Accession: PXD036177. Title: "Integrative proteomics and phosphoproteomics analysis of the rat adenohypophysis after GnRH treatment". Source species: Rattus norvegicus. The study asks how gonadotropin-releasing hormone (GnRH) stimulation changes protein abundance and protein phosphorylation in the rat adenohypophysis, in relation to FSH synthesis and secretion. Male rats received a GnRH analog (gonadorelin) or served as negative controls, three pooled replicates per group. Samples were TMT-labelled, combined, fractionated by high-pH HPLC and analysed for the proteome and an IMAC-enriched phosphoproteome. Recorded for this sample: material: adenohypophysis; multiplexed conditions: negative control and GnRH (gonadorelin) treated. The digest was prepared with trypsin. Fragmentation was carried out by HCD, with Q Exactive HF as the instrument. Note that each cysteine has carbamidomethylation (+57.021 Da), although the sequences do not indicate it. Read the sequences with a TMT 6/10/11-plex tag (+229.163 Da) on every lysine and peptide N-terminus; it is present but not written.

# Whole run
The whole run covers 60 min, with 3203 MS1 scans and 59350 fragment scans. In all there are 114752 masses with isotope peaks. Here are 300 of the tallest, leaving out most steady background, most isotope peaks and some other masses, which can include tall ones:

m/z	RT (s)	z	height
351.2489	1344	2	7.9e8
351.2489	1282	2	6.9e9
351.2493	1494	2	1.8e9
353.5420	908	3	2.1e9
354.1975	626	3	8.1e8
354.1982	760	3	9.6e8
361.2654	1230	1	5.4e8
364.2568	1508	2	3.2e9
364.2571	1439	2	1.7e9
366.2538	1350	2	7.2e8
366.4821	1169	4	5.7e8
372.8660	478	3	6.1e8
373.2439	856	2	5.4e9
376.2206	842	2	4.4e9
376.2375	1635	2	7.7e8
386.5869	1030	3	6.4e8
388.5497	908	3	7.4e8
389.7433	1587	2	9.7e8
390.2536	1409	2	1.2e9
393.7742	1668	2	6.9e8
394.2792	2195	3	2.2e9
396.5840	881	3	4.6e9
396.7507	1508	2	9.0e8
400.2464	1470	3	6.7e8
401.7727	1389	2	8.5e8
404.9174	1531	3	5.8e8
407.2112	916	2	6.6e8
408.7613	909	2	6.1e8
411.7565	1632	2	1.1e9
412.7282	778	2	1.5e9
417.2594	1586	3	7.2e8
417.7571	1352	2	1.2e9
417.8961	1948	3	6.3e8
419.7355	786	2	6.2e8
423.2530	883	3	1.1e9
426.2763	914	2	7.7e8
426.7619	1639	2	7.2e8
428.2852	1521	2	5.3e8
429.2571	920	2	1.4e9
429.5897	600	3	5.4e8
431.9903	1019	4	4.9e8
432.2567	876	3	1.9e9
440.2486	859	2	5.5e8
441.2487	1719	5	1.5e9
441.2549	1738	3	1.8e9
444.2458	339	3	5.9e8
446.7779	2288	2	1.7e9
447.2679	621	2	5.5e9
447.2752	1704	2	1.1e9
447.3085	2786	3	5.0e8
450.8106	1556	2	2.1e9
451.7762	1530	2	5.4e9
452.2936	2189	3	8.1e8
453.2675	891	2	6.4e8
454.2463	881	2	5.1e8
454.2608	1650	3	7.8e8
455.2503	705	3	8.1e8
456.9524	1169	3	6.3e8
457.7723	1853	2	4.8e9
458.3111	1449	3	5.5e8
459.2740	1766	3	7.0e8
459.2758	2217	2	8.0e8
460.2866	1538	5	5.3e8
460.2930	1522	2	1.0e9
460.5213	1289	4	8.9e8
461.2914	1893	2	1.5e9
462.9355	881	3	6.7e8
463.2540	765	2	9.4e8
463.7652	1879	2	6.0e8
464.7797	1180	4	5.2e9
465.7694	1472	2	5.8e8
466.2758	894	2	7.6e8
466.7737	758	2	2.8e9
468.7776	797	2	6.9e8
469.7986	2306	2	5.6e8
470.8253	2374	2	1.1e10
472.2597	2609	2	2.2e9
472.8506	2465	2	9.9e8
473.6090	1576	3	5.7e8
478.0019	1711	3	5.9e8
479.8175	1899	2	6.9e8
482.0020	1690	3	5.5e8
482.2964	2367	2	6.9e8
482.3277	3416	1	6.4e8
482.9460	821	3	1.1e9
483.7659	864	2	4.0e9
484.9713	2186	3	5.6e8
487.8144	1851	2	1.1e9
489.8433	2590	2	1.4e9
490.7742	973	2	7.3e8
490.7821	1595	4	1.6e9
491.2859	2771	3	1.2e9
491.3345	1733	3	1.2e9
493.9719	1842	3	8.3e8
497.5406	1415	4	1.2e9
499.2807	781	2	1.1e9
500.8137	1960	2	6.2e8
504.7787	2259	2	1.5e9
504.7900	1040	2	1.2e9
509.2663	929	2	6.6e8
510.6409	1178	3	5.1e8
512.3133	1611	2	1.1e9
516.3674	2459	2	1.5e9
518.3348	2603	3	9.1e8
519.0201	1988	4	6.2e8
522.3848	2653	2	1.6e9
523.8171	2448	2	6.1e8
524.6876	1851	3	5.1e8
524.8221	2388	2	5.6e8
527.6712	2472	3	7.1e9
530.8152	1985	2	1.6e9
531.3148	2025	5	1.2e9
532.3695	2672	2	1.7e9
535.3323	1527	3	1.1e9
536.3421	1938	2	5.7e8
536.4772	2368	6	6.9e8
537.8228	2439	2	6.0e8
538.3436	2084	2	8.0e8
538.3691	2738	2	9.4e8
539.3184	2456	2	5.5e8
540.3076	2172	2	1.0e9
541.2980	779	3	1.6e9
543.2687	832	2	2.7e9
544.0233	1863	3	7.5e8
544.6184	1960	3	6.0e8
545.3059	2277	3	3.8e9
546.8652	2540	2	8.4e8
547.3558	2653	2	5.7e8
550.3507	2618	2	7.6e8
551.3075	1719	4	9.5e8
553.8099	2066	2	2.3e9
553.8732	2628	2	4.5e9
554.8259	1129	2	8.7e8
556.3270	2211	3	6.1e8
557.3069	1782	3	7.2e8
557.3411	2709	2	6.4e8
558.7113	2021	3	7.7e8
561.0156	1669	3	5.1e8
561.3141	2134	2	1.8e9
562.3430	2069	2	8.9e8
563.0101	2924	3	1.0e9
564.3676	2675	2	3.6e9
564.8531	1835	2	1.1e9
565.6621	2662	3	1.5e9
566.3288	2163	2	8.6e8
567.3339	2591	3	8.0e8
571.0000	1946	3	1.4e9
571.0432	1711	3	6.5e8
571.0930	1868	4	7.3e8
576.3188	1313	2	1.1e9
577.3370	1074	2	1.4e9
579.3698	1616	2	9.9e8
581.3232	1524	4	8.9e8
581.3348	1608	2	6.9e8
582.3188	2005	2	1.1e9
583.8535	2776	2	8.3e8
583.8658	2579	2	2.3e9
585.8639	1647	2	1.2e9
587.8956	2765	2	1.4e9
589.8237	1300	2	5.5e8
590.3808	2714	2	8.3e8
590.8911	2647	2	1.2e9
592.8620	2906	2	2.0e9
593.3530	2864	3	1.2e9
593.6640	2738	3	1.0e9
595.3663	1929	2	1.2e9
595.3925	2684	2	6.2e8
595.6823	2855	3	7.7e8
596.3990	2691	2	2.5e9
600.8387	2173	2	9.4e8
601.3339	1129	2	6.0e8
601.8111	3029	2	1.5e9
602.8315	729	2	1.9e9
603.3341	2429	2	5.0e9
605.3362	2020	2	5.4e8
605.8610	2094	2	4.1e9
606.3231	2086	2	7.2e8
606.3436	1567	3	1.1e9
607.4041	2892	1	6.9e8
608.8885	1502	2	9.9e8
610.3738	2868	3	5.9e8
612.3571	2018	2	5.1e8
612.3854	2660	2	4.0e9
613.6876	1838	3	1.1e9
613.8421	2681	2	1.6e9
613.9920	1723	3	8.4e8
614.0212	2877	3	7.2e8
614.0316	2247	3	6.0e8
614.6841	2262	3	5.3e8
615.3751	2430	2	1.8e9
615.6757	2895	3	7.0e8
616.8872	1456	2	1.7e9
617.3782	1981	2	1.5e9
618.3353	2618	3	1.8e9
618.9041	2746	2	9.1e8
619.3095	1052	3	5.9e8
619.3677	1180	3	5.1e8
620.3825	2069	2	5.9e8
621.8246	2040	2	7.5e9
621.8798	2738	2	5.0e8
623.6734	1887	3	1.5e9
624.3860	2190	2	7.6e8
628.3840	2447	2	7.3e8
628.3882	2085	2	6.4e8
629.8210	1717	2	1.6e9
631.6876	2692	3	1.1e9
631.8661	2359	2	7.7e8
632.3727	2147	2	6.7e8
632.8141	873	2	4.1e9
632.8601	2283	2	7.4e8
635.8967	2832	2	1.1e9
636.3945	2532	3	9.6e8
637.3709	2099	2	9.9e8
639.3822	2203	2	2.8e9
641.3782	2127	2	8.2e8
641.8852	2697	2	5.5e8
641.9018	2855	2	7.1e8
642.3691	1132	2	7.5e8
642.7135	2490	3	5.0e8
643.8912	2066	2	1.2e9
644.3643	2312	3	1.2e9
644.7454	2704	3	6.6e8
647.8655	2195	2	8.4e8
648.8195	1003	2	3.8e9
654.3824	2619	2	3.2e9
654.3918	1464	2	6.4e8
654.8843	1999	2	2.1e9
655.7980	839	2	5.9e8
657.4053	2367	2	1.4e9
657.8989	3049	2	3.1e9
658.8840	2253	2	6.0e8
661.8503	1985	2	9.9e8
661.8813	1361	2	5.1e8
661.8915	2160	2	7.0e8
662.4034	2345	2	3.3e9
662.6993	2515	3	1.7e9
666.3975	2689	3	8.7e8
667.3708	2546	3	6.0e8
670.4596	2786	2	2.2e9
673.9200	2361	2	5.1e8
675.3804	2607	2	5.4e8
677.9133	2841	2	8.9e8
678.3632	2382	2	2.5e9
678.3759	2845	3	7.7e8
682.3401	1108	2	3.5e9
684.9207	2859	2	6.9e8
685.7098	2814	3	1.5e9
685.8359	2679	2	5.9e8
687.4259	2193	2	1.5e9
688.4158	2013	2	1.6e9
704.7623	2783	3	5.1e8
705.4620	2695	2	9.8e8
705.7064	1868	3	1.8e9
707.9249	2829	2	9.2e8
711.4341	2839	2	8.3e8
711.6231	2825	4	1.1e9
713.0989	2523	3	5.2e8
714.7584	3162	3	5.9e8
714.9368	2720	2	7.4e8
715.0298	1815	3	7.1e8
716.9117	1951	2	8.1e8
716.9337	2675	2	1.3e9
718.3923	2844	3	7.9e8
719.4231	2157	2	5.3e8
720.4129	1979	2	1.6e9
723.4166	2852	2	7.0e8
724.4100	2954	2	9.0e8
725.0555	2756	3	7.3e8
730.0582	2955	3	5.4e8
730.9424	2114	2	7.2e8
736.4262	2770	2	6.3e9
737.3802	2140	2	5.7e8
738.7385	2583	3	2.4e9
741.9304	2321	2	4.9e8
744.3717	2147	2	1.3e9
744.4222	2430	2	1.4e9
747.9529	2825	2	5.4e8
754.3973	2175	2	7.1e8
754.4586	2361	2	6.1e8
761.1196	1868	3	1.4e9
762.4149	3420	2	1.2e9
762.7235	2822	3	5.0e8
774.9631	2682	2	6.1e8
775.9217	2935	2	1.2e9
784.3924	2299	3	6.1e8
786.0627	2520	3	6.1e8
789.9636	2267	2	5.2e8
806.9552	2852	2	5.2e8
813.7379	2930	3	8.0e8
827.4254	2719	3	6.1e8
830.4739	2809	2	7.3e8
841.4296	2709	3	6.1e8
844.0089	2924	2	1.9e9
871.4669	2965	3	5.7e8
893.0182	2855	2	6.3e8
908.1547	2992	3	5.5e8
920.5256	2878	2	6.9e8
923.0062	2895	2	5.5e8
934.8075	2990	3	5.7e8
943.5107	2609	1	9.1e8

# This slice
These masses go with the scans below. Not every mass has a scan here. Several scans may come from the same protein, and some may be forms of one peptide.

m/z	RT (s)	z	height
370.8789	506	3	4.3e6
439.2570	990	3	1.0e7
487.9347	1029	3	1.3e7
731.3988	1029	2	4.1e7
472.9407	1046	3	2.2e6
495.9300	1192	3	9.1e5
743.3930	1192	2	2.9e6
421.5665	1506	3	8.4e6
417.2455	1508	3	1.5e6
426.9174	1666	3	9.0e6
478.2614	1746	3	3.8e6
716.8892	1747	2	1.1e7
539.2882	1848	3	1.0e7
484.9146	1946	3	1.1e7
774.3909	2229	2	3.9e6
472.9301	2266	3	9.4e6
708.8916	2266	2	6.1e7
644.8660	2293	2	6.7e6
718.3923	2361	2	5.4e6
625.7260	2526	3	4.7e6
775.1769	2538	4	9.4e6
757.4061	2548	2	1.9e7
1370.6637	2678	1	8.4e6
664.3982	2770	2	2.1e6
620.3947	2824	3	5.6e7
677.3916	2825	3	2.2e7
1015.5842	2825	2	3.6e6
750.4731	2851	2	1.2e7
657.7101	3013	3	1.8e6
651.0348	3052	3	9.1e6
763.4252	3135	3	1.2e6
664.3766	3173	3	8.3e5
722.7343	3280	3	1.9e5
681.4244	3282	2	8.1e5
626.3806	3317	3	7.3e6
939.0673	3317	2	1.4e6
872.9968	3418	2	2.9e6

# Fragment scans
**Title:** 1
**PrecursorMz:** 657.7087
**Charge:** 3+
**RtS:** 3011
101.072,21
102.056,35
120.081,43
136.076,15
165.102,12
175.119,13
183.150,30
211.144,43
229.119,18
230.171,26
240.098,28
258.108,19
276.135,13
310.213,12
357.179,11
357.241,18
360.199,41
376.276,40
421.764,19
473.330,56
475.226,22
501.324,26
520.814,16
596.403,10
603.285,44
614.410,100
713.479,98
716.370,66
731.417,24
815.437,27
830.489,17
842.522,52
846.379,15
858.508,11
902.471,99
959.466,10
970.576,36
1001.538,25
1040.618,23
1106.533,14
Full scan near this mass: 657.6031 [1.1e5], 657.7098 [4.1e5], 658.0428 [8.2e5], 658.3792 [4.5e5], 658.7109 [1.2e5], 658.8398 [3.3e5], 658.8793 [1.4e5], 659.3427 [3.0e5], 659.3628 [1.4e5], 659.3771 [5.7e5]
Ion assignments:
175.119  y1 +R
360.199  y3 +QG
475.226  y4 +N[+0.9840]
603.285  y5 +Q
716.370  y6 +L
815.437  y7 +V
902.471  y8 +S
1001.538  y9 +V
501.324  b3 +LAS
614.410  b4 +I
713.479  b5 +V
842.522  b6 +E
970.576  b7 +Q
596.403  b4-H2O
473.330  a3
229.119  VE internal
240.098  EQ-H2O internal
258.108  EQ internal
357.179  VEQ internal
101.072  immonium Q
102.056  immonium E
230.171  whole tag
Candidate peptides:
  LASIVEQVSVLQN[+0.9840]QGR	98%

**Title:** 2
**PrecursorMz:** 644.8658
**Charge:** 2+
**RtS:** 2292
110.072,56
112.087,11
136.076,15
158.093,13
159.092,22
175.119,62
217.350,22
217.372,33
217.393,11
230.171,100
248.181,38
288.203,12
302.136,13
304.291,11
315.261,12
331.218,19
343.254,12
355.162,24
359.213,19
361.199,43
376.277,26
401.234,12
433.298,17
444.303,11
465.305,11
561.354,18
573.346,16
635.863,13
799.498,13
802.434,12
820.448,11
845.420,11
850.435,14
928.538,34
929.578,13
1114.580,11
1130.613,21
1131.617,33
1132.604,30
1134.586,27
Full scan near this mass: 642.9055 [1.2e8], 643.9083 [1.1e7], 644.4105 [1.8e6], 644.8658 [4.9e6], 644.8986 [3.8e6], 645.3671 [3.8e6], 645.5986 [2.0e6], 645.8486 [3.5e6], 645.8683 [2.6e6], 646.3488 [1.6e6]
Ion assignments:
175.119  y1 +R
361.199  y2 +W
845.420  y7
331.218  b1 +T
444.303  b2 +L
799.498  b6
928.538  b7 +E
158.093  y1-NH3
635.863  precursor-H2O²⁺
112.087  immonium R-NH3
159.092  immonium W
230.171  whole tag
Candidate peptides:
  TLGLGQEWR	99%

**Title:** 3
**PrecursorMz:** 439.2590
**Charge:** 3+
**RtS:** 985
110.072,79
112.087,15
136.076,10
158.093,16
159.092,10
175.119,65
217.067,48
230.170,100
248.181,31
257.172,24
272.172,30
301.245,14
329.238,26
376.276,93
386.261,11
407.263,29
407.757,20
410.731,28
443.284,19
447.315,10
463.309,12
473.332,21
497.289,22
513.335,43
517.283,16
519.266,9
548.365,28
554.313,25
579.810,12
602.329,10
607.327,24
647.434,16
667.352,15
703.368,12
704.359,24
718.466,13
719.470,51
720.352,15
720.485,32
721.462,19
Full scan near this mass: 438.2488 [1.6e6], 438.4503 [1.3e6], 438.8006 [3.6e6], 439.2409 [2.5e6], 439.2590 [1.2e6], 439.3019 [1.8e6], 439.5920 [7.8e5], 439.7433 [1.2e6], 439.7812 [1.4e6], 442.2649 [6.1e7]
Ion assignments:
376.276  y1 +K
513.335  y2 +H
257.172  y2²⁺
329.238  b1 +V
704.359  b5
301.245  a1
110.072  immonium H
230.170  whole tag
Candidate peptides:
  VAGCSVHK	95%

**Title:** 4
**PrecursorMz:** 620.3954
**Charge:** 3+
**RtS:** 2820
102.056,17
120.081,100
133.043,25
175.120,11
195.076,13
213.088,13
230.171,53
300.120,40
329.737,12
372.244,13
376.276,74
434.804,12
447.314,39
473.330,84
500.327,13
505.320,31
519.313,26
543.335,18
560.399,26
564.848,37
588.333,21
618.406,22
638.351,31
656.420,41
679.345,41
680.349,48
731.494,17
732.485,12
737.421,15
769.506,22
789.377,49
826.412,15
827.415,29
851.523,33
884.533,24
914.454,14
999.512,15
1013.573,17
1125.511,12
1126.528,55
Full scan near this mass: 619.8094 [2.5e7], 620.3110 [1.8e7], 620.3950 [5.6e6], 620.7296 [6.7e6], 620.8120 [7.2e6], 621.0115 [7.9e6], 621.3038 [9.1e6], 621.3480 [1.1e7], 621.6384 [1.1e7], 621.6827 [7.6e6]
Ion assignments:
376.276  y1 +K
505.320  y2 +E
618.406  y3 +I
731.494  y4 +L
329.737  b2²⁺ +AK
434.804  b4²⁺ +PL
500.327  b5²⁺ +M
564.848  b6²⁺ +E
102.056  immonium E
230.171  whole tag
Candidate peptides:
  AKPLMELIEK	99%
Another precursor seems to contribute: LEALLDECTNPK, charge 3, m/z 621.01; its peaks: y2 473.330, b3 543.335, b4 656.420, b5 769.506, b6 884.533, b7 1013.573

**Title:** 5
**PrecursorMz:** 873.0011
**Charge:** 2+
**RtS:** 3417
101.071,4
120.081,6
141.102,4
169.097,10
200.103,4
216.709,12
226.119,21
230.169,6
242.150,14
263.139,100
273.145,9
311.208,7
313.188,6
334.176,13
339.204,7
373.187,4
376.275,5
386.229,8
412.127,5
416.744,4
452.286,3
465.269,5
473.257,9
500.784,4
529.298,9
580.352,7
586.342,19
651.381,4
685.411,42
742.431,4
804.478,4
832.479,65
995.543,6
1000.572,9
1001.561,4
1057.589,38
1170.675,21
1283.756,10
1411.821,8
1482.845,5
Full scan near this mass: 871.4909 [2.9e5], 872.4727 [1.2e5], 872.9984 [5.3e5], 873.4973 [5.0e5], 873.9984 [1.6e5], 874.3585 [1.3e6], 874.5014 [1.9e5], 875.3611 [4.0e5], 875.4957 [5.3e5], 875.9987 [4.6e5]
Ion assignments:
263.139  y2 +PF
334.176  y3 +A
473.257  b2 +NE
586.342  b3 +I
685.411  b4 +V
832.479  b5 +F
1000.572  b7 +PA
1057.589  b8 +G
1170.675  b9 +I
1283.756  b10 +L
1411.821  b11 +Q
1482.845  b12 +A
804.478  a5
141.102  PA-CO internal
169.097  PA internal
200.103  QA internal
226.119  PAG internal
242.150  LQ internal
313.188  LQA internal
339.204  PAGI internal
373.187  FPAG internal
452.286  PAGIL internal
101.071  immonium Q
120.081  immonium F
230.169  whole tag
Candidate peptides:
  NEIVFPAGILQAPF	99%

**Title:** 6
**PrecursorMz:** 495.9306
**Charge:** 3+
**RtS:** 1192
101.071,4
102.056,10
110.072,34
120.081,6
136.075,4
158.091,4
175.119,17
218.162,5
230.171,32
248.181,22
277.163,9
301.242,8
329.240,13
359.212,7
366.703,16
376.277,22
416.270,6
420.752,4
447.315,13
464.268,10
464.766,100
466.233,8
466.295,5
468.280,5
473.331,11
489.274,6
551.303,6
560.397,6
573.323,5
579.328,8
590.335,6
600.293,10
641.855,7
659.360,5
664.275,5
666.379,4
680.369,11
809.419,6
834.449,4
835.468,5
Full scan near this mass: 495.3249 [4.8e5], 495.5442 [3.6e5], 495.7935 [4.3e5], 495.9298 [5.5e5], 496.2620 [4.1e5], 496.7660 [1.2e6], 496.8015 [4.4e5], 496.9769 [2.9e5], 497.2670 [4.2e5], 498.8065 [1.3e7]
Ion assignments:
175.119  y1 +R
466.233  y3 +QY
579.328  y4 +I
680.369  y5 +T
809.419  y6 +E
590.335  b4
158.091  y1-NH3
659.360  b5-H2O
101.071  immonium Q
102.056  immonium E
136.075  immonium Y
230.171  whole tag
Candidate peptides:
  ASTTSETIQYR	90%

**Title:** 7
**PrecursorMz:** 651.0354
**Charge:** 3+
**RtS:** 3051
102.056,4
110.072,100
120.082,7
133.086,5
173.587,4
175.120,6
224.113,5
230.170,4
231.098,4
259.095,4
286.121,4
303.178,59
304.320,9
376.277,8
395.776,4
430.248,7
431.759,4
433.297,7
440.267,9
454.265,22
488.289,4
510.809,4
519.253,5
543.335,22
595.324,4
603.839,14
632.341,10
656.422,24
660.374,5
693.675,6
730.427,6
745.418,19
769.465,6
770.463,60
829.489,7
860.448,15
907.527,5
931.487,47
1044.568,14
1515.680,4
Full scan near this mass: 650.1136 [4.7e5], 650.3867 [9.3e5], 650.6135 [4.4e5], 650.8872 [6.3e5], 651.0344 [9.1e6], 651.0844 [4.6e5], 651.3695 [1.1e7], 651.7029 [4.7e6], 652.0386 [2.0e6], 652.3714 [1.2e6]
Ion assignments:
175.120  y1 +R
303.178  y2 +Q
519.253  y4 +TD
632.341  y5 +L
745.418  y6 +L
860.448  y7 +D
931.487  y8 +A
1044.568  y9 +L
430.248  b2 +AE
543.335  b3 +I
656.422  b4 +I
770.463  b5 +N
907.527  b6 +H
454.265  b6²⁺
510.809  b7²⁺ +L
603.839  b9²⁺ +AD
660.374  b10²⁺ +L
595.324  b9-NH3²⁺
102.056  immonium E
110.072  immonium H
230.170  whole tag
Candidate peptides:
  AEIINHLADLLTDQR	99%

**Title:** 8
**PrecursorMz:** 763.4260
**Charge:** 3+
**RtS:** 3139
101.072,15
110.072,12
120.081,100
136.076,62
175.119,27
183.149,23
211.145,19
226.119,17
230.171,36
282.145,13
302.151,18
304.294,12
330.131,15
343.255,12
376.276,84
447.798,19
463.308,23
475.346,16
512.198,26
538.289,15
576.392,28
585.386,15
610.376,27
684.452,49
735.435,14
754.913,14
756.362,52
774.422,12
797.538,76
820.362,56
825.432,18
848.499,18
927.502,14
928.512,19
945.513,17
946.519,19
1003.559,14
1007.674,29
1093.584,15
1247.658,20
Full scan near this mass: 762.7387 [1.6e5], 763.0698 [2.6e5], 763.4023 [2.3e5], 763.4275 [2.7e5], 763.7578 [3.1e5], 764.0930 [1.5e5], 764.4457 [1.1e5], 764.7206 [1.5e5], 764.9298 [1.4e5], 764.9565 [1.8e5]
Ion assignments:
175.119  y1 +R
820.362  y7
585.386  b3 +ELL
684.452  b4 +V
797.538  b5 +L
1007.674  b7 +PI
756.362  y7-CH4SO
101.072  immonium Q
136.076  immonium Y
230.171  whole tag
Candidate peptides:
  ELLVLPIYANLPSDM[+15.9949]QAR	90%

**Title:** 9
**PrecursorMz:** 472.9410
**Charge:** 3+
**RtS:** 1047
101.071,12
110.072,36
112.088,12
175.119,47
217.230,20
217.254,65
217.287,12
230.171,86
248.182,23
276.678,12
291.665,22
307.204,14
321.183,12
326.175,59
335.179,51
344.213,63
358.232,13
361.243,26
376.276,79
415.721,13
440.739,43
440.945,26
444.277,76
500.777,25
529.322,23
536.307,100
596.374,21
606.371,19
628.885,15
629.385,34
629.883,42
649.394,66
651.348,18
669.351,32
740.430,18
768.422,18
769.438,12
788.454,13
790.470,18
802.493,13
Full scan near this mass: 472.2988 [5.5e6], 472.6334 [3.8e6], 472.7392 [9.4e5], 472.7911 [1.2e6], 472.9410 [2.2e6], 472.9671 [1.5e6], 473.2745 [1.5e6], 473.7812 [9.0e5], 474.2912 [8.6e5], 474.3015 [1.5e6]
Ion assignments:
376.276  y1 +K
536.307  y2 +C
649.394  y3 +I
291.665  b3²⁺ +HTN
669.351  b4 +S
335.179  b4²⁺
768.422  b5 +V
651.348  b4-H2O
326.175  b4-H2O²⁺
740.430  a5
110.072  immonium H
230.171  whole tag
Candidate peptides:
  HTNSVICK	99%

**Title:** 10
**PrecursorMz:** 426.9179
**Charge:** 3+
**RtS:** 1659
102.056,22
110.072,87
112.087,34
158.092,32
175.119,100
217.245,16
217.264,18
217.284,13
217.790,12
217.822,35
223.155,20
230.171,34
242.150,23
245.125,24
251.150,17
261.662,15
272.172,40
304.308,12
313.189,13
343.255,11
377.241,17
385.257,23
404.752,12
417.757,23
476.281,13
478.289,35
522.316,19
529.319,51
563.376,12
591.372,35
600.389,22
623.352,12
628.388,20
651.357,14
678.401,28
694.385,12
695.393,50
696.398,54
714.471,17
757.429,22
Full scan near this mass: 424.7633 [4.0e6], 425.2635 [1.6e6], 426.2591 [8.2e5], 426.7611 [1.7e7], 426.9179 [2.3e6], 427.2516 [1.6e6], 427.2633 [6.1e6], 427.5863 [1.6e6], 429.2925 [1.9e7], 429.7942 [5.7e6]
Ion assignments:
175.119  y1 +R
272.172  y2 +P
385.257  y3 +L
522.316  y4 +H
261.662  y4²⁺
651.357  y5 +E
343.255  b1 +I
529.319  b3 +EG
628.388  b4 +V
757.429  b5 +E
158.092  y1-NH3
600.389  a4
223.155  HL-CO internal
251.150  HL internal
102.056  immonium E
110.072  immonium H
112.087  immonium R-NH3
230.171  whole tag
Candidate peptides:
  IEGVEHLPR	99%

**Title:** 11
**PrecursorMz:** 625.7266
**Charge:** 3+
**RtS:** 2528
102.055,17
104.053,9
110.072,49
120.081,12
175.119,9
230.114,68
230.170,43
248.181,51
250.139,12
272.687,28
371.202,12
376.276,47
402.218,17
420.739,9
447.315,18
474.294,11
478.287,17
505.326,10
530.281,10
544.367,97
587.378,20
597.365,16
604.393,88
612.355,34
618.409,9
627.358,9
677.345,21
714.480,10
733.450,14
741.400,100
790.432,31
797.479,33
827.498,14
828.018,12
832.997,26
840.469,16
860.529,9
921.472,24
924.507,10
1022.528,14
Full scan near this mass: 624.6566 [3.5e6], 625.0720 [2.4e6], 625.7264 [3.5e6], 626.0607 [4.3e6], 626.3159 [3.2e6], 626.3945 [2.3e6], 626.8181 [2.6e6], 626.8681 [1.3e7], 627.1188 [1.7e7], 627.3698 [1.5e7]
Against scan 4, the neutral mass is about 15.99 Da heavier. Recurring here: scan 4's y1, y2 and y3.
Ion assignments:
376.276  y1 +K
505.326  y2 +E
618.409  y3 +I
860.529  y5 +EL
604.393  precursor-CH4SO³⁺
102.055  immonium E
104.053  immonium M
230.170  whole tag
Candidate peptides:
  AKPLM[+15.9949]ELIEK	90%

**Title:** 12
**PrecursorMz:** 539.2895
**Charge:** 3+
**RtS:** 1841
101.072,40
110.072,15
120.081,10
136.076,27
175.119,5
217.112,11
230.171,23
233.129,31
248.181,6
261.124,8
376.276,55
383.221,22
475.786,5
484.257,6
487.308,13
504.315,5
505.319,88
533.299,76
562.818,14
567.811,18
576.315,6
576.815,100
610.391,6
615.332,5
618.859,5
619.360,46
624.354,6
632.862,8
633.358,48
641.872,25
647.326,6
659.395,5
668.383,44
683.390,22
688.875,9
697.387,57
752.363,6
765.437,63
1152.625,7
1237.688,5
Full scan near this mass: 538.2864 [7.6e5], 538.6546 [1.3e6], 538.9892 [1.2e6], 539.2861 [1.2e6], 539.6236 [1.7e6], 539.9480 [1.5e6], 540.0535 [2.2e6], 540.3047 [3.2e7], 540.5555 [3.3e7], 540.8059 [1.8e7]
Ion assignments:
175.119  y1 +R
484.257  y4 +HTA
647.326  y5 +Y
659.395  b5
110.072  immonium H
120.081  immonium F
136.076  immonium Y
230.171  whole tag
Candidate peptides:
  AITSGYFYHTAR	90%

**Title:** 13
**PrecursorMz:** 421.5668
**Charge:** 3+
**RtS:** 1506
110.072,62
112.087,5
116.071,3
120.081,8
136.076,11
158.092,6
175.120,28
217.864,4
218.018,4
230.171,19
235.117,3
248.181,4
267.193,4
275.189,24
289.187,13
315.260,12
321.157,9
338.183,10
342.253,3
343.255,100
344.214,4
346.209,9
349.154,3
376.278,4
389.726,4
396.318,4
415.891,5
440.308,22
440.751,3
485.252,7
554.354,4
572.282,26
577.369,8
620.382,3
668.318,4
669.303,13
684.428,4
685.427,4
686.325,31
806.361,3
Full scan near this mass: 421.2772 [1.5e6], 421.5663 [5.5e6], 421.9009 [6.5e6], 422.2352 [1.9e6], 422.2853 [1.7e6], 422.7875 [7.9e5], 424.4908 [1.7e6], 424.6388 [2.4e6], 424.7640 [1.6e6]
Ion assignments:
175.120  y1 +R
338.183  y2 +Y
485.252  y3 +F
572.282  y4 +S
686.325  y5 +N
343.255  b1 +I
440.308  b2 +P
577.369  b3 +H
289.187  b3²⁺
346.209  b4²⁺ +N
389.726  b5²⁺ +S
158.092  y1-NH3
321.157  y2-NH3
668.318  y5-H2O
669.303  y5-NH3
806.361  y6-NH3
315.260  a1
415.891  precursor-NH3³⁺
235.117  PH internal
349.154  NSF internal
110.072  immonium H
112.087  immonium R-NH3
120.081  immonium F
136.076  immonium Y
230.171  whole tag
Candidate peptides:
  IPHNSFYR	99%

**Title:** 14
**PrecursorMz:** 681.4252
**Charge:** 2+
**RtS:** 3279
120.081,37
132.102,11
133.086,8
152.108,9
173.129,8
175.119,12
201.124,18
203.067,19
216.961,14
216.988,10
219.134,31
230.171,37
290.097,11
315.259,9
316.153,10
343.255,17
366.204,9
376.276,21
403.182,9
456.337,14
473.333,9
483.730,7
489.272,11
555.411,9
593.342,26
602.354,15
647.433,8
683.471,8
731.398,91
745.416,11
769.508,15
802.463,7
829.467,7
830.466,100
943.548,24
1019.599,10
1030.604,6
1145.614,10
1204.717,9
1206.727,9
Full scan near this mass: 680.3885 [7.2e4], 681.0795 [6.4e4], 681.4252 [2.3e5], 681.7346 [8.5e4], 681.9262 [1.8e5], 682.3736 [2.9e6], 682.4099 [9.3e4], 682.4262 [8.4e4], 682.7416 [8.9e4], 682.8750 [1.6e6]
Ion assignments:
175.119  y1 +R
593.342  y5
1019.599  y9
343.255  b1 +I
456.337  b2 +L
555.411  b3 +V
769.508  b5 +VD
315.259  a1
120.081  immonium F
230.171  whole tag
Candidate peptides:
  ILVVDFLTGR	99%

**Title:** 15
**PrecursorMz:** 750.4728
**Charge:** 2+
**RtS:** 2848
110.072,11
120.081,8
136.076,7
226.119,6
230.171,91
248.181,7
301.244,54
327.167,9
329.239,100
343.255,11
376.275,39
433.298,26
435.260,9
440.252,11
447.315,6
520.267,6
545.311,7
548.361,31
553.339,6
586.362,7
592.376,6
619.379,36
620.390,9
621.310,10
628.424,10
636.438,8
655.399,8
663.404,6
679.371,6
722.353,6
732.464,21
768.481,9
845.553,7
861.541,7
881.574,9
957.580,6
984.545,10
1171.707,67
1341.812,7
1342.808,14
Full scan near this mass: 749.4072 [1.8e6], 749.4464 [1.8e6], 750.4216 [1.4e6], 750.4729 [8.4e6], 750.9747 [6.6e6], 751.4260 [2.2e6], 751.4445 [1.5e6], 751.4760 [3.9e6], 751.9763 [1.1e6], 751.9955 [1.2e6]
Ion assignments:
376.275  y1 +K
433.298  y2 +G
619.379  y3 +W
732.464  y4 +I
845.553  y5 +I
1171.707  y8 +PTQ
586.362  y8²⁺
329.239  b1 +V
655.399  b4 +PTQ
768.481  b5 +I
881.574  b6 +I
301.244  a1
327.167  PTQ internal
440.252  PTQI internal
553.339  PTQII internal
230.171  whole tag
Candidate peptides:
  VPTQIIWGK	99%

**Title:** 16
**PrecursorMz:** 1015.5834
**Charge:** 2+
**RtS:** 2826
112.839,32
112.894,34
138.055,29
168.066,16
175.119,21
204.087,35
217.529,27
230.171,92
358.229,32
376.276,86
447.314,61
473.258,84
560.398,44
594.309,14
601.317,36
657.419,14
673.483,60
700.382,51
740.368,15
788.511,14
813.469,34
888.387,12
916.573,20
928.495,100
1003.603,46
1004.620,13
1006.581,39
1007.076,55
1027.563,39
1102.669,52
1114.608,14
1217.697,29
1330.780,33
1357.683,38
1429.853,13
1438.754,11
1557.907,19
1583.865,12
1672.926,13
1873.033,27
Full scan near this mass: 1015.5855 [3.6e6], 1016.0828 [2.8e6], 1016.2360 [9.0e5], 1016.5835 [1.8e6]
Ion assignments:
376.276  y1 +K
447.314  y2 +A
560.398  y3 +L
673.483  y4 +I
788.511  y5 +D
916.573  y7 +GA
1003.603  y8 +S
1102.669  y9 +V
1217.697  y10 +D
1330.780  y11 +L
1429.853  y12 +V
1557.907  y13 +Q
1672.926  y14 +D
358.229  b1 +Q
473.258  b2 +D
601.317  b3 +Q
700.382  b4 +V
813.469  b5 +L
928.495  b6 +D
1027.563  b7 +V
1114.608  b8 +S
1357.683  b11 +GAD
1583.865  b13 +IL
1006.581  precursor-H2O²⁺
1007.076  precursor-NH3²⁺
230.171  whole tag
Candidate peptides:
  QDQVLDVSGADILAK	99%

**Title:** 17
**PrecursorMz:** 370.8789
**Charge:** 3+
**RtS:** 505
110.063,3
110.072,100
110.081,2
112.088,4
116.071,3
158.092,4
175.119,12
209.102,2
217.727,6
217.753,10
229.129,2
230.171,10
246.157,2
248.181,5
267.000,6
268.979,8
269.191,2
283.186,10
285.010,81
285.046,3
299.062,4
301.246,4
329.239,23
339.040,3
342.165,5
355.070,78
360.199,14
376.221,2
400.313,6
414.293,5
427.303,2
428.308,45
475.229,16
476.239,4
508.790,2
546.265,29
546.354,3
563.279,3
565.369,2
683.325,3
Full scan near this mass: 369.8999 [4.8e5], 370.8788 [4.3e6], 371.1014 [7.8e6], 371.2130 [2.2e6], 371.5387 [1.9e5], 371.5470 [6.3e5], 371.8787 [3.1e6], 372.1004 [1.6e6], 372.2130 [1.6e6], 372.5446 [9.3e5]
Ion assignments:
175.119  y1 +R
246.157  y2 +A
360.199  y3 +N
475.229  y4 +D
546.265  y5 +A
683.325  y6 +H
342.165  y6²⁺
329.239  b1 +V
428.308  b2 +V
565.369  b3 +H
283.186  b3²⁺
376.221  b5²⁺ +AD
158.092  y1-NH3
229.129  y2-NH3
301.246  a1
400.313  a2
209.102  HA internal
110.072  immonium H
112.088  immonium R-NH3
230.171  whole tag
Candidate peptides:
  VVHADNAR	99%

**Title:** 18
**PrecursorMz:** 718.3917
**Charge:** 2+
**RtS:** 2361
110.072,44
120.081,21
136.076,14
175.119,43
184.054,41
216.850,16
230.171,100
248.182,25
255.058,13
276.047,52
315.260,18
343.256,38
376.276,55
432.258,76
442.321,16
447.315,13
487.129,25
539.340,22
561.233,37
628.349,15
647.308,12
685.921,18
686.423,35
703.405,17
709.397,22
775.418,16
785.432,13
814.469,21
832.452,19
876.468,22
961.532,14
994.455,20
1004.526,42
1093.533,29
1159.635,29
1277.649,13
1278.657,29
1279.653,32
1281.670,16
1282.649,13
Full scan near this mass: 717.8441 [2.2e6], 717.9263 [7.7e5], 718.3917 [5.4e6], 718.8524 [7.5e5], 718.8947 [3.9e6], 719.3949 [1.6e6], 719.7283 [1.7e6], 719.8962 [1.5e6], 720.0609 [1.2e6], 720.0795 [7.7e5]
Ion assignments:
175.119  y1 +R
432.258  y4 +GSL
994.455  y9
1093.533  y10 +V
343.256  b1 +I
442.321  b2 +V
703.405  b5 +SSS
1004.526  b7 +WD
315.260  a1
709.397  precursor-H2O²⁺
230.171  whole tag
Candidate peptides:
  IVSSSWDGSLR	99%

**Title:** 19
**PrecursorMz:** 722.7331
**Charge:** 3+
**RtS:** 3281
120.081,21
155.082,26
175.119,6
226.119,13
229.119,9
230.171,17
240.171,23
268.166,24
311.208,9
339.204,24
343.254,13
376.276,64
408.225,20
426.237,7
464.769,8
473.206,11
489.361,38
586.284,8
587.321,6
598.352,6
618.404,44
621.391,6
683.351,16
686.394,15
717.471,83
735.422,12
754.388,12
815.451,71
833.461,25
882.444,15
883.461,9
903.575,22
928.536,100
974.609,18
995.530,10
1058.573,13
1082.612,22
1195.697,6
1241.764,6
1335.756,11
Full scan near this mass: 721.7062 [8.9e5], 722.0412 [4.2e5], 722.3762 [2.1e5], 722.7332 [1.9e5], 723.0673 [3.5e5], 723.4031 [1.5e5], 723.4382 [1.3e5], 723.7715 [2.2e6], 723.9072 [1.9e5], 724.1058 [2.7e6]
Ion assignments:
175.119  y1 +R
683.351  y5
754.388  y6 +A
882.444  y7 +Q
995.530  y8 +L
587.321  b3 +N[+0.9840]EI
686.394  b4 +V
833.461  b5 +F
1058.573  b8 +PAG
815.451  b5-H2O
226.119  PAG internal
339.204  PAGI internal
120.081  immonium F
230.171  whole tag
Candidate peptides:
  N[+0.9840]EIVFPAGILQAPFYTR	95%

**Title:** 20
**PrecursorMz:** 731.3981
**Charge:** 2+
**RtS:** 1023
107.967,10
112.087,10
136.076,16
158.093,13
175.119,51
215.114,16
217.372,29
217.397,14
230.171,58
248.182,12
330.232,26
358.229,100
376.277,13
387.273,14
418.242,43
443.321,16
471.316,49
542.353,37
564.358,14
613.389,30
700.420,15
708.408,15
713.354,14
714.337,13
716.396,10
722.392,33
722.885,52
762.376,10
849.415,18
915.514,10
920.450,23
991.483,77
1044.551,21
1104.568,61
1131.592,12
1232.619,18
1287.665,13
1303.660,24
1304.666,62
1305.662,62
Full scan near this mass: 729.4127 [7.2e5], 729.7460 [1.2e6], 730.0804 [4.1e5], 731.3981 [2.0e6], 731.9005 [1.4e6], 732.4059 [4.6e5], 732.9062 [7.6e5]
Ion assignments:
175.119  y1 +R
418.242  y4 +SVG
762.376  y7 +SQE
849.415  y8 +S
920.450  y9 +A
991.483  y10 +A
1104.568  y11 +I
358.229  b1 +Q
471.316  b2 +I
542.353  b3 +A
613.389  b4 +A
700.420  b5 +S
915.514  b7 +SQ
1044.551  b8 +E
1131.592  b9 +S
1287.665  b11 +VG
158.093  y1-NH3
215.114  y2-NH3
330.232  a1
443.321  a2
722.392  precursor-H2O²⁺
722.885  precursor-NH3²⁺
112.087  immonium R-NH3
230.171  whole tag
Candidate peptides:
  QIAASSQESVGR	99%

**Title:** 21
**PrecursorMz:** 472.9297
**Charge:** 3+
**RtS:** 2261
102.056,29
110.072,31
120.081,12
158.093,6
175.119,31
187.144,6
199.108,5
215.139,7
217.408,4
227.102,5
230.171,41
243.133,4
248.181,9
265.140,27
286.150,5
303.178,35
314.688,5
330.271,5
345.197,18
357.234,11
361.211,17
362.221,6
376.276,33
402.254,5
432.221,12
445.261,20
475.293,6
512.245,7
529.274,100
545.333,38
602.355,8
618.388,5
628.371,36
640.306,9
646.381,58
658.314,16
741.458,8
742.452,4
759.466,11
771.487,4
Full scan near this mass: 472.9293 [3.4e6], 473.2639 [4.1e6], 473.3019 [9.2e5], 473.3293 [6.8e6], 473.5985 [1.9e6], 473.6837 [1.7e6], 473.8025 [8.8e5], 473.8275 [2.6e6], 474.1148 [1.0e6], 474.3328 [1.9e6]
Ion assignments:
175.119  y1 +R
303.178  y2 +Q
432.221  y3 +E
529.274  y4 +P
265.140  y4²⁺
658.314  y5 +E
361.211  b1 +M
545.333  b3 +LA
646.381  b4 +T
759.466  b5 +L
158.093  y1-NH3
286.150  y2-NH3
512.245  y4-NH3
640.306  y5-H2O
628.371  b4-H2O
741.458  b5-H2O
618.388  a4
187.144  TL-CO internal
199.108  EP-CO internal
215.139  TL internal
227.102  EP internal
243.133  LE internal
102.056  immonium E
230.171  whole tag
Candidate peptides:
  MLATLEPEQR	99%

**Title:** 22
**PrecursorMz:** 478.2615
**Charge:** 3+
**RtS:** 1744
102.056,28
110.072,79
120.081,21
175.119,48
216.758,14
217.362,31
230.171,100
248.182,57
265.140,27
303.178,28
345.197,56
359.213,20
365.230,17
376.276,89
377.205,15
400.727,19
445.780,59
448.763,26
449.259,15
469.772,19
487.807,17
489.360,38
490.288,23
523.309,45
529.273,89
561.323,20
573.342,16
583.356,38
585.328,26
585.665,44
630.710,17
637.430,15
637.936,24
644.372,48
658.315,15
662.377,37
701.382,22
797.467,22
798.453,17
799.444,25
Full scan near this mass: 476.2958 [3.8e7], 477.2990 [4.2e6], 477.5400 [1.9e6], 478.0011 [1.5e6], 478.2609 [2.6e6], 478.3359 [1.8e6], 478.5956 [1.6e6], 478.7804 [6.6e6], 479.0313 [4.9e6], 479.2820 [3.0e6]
Relative to scan 21, this peptide measures about 16.00 Da heavier. The peaks in common include that scan's y1, y2, y4, y4²⁺ and y5. Moved by the same mass: scan 21's b1 to 377.205, b3 to 561.323, b4 to 662.377.
Ion assignments:
175.119  y1 +R
303.178  y2 +Q
529.273  y4 +PE
265.140  y4²⁺
658.315  y5 +E
377.205  b1 +M[+15.9949]
490.288  b2 +L
561.323  b3 +A
662.377  b4 +T
644.372  b4-H2O
102.056  immonium E
230.171  whole tag
Candidate peptides:
  M[+15.9949]LATLEPEQR	99%

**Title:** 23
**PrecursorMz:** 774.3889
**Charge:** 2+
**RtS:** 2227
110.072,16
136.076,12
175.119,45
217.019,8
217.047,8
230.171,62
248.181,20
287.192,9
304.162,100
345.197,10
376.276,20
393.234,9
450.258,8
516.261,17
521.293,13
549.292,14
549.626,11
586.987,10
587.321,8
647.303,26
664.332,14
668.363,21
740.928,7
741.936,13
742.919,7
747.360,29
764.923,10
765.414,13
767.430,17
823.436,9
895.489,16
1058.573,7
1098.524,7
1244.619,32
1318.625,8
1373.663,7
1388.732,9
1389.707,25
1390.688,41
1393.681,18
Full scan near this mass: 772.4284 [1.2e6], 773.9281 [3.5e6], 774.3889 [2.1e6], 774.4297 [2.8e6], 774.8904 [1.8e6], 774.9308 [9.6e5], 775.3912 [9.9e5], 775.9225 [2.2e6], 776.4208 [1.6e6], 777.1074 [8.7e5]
Ion assignments:
175.119  y1 +R
304.162  y2 +E
1098.524  y9
287.192  b1 +G
450.258  b2 +Y
521.293  b3 +A
668.363  b4 +F
767.430  b5 +V
895.489  b6 +Q
1244.619  b9 +YAN[+0.9840]
1373.663  b10 +E
136.076  immonium Y
230.171  whole tag
Candidate peptides:
  GYAFVQYAN[+0.9840]ER	99%

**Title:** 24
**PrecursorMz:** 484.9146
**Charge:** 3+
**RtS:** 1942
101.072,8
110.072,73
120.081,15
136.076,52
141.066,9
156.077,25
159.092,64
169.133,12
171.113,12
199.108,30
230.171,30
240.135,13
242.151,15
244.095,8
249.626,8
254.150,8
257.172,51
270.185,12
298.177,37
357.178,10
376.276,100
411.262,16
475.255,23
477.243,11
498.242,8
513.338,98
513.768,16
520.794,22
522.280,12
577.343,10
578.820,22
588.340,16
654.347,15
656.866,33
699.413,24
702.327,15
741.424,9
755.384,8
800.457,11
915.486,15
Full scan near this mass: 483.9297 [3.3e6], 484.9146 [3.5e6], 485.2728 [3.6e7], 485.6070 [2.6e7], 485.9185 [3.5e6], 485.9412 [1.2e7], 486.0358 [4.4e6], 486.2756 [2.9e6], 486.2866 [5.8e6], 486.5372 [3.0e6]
Ion assignments:
498.242  y4
249.626  y4²⁺
702.327  y6 +GF
475.255  b2 +MN
588.340  b3 +L
110.072  immonium H
120.081  immonium F
136.076  immonium Y
230.171  whole tag
Candidate peptides:
  MNLYGFHEGR	90%

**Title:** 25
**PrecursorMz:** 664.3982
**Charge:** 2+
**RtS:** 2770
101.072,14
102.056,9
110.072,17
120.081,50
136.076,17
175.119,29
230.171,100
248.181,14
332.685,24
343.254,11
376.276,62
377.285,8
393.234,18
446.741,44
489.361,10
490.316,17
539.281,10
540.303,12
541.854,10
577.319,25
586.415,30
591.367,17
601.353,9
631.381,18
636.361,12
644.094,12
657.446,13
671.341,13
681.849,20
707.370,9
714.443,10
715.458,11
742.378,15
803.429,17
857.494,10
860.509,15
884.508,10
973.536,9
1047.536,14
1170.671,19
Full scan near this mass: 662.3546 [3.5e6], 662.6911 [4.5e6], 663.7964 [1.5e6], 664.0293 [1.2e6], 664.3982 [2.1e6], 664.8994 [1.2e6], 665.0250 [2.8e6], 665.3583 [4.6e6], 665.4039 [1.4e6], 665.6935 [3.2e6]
Ion assignments:
376.276  y1 +K
489.361  y2 +L
586.415  y3 +P
657.446  y4 +A
393.234  b1 +Y
540.303  b2 +F
671.341  b3 +M
742.378  b4 +A
120.081  immonium F
136.076  immonium Y
230.171  whole tag
Candidate peptides:
  YFMAPLK	99%

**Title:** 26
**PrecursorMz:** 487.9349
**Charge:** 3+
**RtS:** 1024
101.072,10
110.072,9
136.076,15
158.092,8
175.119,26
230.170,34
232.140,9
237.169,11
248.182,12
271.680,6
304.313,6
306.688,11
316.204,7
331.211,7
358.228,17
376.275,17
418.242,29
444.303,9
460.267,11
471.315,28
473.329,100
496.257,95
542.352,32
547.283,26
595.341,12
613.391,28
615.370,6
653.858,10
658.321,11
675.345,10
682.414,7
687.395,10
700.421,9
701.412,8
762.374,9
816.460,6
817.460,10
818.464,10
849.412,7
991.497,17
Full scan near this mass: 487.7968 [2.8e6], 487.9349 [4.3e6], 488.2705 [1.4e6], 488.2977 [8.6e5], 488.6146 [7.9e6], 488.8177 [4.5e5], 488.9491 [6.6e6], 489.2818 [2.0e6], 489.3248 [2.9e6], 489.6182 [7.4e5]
Same neutral mass as scan 20, in a different charge state and at about the same time. The peaks in common include that scan's b3, b4, b5, y1, y4, y7, y8 and y10.
Ion assignments:
175.119  y1 +R
232.140  y2 +G
331.211  y3 +V
418.242  y4 +S
547.283  y5 +E
675.345  y6 +Q
762.374  y7 +S
849.412  y8 +S
991.497  y10 +AA
358.228  b1 +Q
471.315  b2 +I
542.352  b3 +A
613.391  b4 +A
700.421  b5 +S
158.092  y1-NH3
658.321  y6-NH3
682.414  b5-H2O
101.072  immonium Q
230.170  whole tag
Candidate peptides:
  QIAASSQESVGR	99%

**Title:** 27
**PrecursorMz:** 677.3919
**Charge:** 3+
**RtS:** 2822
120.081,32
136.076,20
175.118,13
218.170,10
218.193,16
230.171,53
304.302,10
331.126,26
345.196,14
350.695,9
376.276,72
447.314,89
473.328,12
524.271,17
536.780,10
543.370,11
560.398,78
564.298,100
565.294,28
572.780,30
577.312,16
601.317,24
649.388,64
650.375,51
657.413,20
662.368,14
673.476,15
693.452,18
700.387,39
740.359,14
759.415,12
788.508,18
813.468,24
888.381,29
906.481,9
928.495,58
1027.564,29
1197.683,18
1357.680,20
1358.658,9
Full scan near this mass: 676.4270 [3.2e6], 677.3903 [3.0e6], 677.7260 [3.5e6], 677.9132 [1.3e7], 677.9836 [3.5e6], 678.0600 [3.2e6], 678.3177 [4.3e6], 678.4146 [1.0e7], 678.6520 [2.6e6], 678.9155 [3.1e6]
Same neutral mass as scan 16, in a different charge state and at about the same time. Shared peaks include scan 16's b6, b7, b11, y1, y2, y3, y4 and y5.
Ion assignments:
376.276  y1 +K
447.314  y2 +A
560.398  y3 +L
673.476  y4 +I
788.508  y5 +D
601.317  b3 +QDQ
700.387  b4 +V
813.468  b5 +L
928.495  b6 +D
1027.564  b7 +V
1357.680  b11
543.370  y3-NH3
331.126  SGAD internal
230.171  whole tag
Candidate peptides:
  QDQVLDVSGADILAK	98%

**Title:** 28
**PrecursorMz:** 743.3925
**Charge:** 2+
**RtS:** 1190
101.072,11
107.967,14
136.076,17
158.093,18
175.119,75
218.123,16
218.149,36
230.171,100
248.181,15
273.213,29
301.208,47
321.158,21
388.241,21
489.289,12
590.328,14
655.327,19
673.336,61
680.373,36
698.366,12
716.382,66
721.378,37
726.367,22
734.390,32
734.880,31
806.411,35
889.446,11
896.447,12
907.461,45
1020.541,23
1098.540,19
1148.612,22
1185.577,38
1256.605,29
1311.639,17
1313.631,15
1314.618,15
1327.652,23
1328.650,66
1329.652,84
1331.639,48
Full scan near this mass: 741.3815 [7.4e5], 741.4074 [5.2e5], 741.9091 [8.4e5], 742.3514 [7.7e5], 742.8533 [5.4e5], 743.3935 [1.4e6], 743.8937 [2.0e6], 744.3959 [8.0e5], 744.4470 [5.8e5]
Same neutral mass as scan 6, at another charge and at about the same time. Recurring here: scan 6's b4, y1 and y5.
Ion assignments:
175.119  y1 +R
680.373  y5
896.447  y7 +SE
1098.540  y9 +TT
1185.577  y10 +S
301.208  b1 +A
388.241  b2 +S
489.289  b3 +T
590.328  b4 +T
806.411  b6 +SE
907.461  b7 +T
1020.541  b8 +I
1148.612  b9 +Q
158.093  y1-NH3
321.158  y2-NH3
889.446  b7-H2O
273.213  a1
734.390  precursor-H2O²⁺
734.880  precursor-NH3²⁺
101.072  immonium Q
136.076  immonium Y
230.171  whole tag
Candidate peptides:
  ASTTSETIQYR	99%

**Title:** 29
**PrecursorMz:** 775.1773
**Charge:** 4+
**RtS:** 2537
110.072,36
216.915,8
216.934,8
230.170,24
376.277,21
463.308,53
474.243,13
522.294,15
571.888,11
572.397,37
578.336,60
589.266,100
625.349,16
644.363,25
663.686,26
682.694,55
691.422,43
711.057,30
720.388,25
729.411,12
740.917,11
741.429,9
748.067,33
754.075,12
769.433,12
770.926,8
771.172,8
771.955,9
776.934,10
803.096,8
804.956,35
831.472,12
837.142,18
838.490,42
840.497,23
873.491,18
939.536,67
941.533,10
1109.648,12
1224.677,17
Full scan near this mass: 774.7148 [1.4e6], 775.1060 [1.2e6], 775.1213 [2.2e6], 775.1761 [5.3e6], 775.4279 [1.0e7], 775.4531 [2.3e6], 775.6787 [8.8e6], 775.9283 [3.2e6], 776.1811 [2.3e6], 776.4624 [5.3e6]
Ion assignments:
376.277  y1 +K
463.308  y2 +S
578.336  y3 +D
691.422  y4 +I
838.490  y5 +F
939.536  y6 +T
1109.648  y8 +GI
1224.677  y9 +D
837.142  y20³⁺
474.243  b2 +ED
589.266  b3 +D
522.294  b5²⁺ +PK
740.917  b10²⁺
804.956  b12²⁺ +AG
873.491  b13²⁺ +H
625.349  b14³⁺ +Q
663.686  b15³⁺ +D
682.694  b16³⁺ +G
720.388  b17³⁺ +I
754.075  b18³⁺ +T
803.096  b19³⁺ +F
770.926  precursor-NH3⁴⁺
110.072  immonium H
230.170  whole tag
771.172  precursor-NH3⁴⁺ isotope
Candidate peptides:
  EDDPKPVGALAGHQDGITFIDSK	99%

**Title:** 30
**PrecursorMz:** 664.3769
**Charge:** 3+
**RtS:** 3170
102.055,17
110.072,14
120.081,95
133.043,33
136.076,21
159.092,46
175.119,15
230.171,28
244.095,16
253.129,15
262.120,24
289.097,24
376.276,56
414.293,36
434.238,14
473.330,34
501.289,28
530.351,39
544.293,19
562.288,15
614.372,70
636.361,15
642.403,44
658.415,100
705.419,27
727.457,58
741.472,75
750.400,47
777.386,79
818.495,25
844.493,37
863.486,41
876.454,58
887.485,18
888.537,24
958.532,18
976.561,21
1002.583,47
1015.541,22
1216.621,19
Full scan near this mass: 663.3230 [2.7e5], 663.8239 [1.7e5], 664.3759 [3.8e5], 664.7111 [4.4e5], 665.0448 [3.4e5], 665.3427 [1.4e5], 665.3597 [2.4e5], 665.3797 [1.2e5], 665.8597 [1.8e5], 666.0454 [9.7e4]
Ion assignments:
253.129  y2 +PH
636.361  y5 +NLR
750.400  y6 +N
863.486  y7 +L
976.561  y8 +L
501.289  b3 +DGV
614.372  b4 +L
727.457  b5 +L
887.485  b6 +C
1015.541  b7 +Q
110.072  immonium H
133.043  immonium C(cam)
230.171  whole tag
Candidate peptides:
  DGVLLCQLLNNLRPH	99%
Another precursor seems to contribute: LIGEVFNIVSQQSTAR, charge 3, m/z 664.38; its peaks: y1 175.119, y4 434.238, b4 642.403, b5 741.472, y7 777.386, y8 876.454, b6 888.537, b7 1002.583

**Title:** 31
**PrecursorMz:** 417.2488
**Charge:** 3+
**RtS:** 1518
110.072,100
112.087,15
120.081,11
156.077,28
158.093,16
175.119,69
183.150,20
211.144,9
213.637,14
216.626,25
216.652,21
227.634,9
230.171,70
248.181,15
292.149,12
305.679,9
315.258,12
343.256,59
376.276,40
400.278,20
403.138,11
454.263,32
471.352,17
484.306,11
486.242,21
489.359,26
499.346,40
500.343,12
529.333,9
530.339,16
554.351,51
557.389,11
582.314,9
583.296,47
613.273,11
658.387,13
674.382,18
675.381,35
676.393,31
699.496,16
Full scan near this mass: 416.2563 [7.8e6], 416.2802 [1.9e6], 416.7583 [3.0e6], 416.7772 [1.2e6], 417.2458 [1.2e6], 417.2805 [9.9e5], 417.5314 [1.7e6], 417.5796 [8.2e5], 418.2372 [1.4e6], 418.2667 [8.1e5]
Ion assignments:
175.119  y1 +R
486.242  y4 +SHS
583.296  y5 +P
292.149  y5²⁺
343.256  b1 +L
554.351  b3 +PN
158.093  y1-NH3
315.258  a1
110.072  immonium H
112.087  immonium R-NH3
230.171  whole tag
Candidate peptides:
  LPNLPSHSR	90%

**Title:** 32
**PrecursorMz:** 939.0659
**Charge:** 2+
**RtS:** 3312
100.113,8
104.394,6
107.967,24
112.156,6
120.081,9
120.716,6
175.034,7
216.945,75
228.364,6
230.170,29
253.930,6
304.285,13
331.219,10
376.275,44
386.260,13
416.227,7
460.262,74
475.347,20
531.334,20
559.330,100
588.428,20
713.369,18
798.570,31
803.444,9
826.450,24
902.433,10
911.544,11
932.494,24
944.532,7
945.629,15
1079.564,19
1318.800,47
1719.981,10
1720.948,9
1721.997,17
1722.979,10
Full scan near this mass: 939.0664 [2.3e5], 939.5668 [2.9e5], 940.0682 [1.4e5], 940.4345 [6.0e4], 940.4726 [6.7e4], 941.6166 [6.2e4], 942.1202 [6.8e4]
Ion assignments:
376.275  y1 +K
475.347  y2 +V
588.428  y3 +L
798.570  y5 +PL
945.629  y6 +F
1318.800  y9 +PFE
331.219  b1 +T
460.262  b2 +E
559.330  b3 +V
803.444  b5 +PF
932.494  b6 +E
1079.564  b7 +F
531.334  a3
120.081  immonium F
230.170  whole tag
Candidate peptides:
  TEVPFEFPLLVK	99%

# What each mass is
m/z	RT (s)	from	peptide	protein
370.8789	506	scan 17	VVHADNAR	Dhx16
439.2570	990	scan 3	VAGCSVHK	Raly
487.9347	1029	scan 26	QIAASSQESVGR	Aldh18a1
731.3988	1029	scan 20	QIAASSQESVGR	Aldh18a1
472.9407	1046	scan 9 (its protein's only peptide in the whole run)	HTNSVICK	Spry4 (rests on one peptide)
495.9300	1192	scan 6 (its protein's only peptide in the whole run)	ASTTSETIQYR	Crhr1 (or a close relative) (rests on one peptide)
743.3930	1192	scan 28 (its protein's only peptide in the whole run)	ASTTSETIQYR	Crhr1 (or a close relative) (rests on one peptide)
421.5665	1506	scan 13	IPHNSFYR	Abhd6
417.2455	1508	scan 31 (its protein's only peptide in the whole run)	LPNLPSHSR	Zfp638 (rests on one peptide)
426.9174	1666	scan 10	IEGVEHLPR	Ercc4
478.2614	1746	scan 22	M[+15.9949]LATLEPEQR	Aldh18a1
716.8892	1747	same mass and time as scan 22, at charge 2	M[+15.9949]LATLEPEQR	Aldh18a1
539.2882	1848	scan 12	AITSGYFYHTAR	Dhx16
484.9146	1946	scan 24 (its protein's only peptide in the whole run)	MNLYGFHEGR	Tnxb (rests on one peptide)
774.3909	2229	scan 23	GYAFVQYAN[+0.9840]ER	Raly
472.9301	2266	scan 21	MLATLEPEQR	Aldh18a1
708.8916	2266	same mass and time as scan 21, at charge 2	MLATLEPEQR	Aldh18a1
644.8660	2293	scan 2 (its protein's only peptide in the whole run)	TLGLGQEWR	Plod3 (rests on one peptide)
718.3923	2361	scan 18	IVSSSWDGSLR	Dcaf11
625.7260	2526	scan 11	AKPLM[+15.9949]ELIEK	Ece1
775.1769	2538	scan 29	EDDPKPVGALAGHQDGITFIDSK	Dcaf11
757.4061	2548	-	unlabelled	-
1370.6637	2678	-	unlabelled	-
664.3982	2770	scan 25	YFMAPLK	Vav3
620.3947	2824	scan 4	AKPLMELIEK	Ece1
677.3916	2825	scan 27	QDQVLDVSGADILAK	Abhd6
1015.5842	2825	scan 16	QDQVLDVSGADILAK	Abhd6
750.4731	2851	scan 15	VPTQIIWGK	Abhd6
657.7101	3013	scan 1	LASIVEQVSVLQN[+0.9840]QGR	Aldh18a1
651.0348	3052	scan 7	AEIINHLADLLTDQR	Aldh18a1
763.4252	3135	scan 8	ELLVLPIYANLPSDM[+15.9949]QAR	Dhx16
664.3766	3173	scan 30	DGVLLCQLLNNLRPH	Vav3
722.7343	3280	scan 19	N[+0.9840]EIVFPAGILQAPFYTR	Ece1
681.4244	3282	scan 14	ILVVDFLTGR	Ercc4
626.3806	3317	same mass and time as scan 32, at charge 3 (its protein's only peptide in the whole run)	TEVPFEFPLLVK	Vps26c (rests on one peptide)
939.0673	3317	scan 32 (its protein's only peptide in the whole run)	TEVPFEFPLLVK	Vps26c (rests on one peptide)
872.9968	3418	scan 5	NEIVFPAGILQAPF	Ece1

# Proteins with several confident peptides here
- Scans 1, 7, 20, 21, 22 and 26: 4 peptides of Delta-1-pyrroline-5-carboxylate synthase (Aldh18a1, A0A8I6AAN3). These scans cover residues 95-110, 376-400 and 442-453 of its 795 residues.
- Scans 3 and 23: 2 peptides of RALY heterogeneous nuclear ribonucleoprotein (Raly, E9PTI6). These scans cover residues 48-66 of its 381 residues.
- Scans 4, 5, 11 and 19: 3 peptides of Endothelin-converting enzyme 1 (Ece1, P42893). These scans cover residues 188-197 and 566-582 of its 762 residues.
- Scans 8, 12 and 17: 3 peptides of Pre-mRNA-splicing factor ATP-dependent RNA helicase DHX16 (Dhx16, A0A9K3Y7B8). These scans cover residues 644-661, 864-871 and 945-956 of its 1044 residues.
- Scans 10 and 14: 2 peptides of DNA repair endonuclease XPF (Ercc4, D3ZT95). These scans cover residues 78-86 and 113-122 of its 917 residues.
- Scans 13, 15, 16 and 27: 3 peptides of Monoacylglycerol lipase ABHD6 (Abhd6, Q5XI64). These scans cover residues 237-244 and 268-291 of its 337 residues.
- Scans 18 and 29: 2 peptides of DDB1- and CUL4-associated factor 11 (Dcaf11, Q5M9G8). These scans cover residues 342-364 and 498-508 of its 549 residues.
- Scans 25 and 30: 2 peptides of Vav guanine nucleotide exchange factor 3 (Vav3, F1LWB1). These scans cover residues 39-53 and 217-223 of its 875 residues.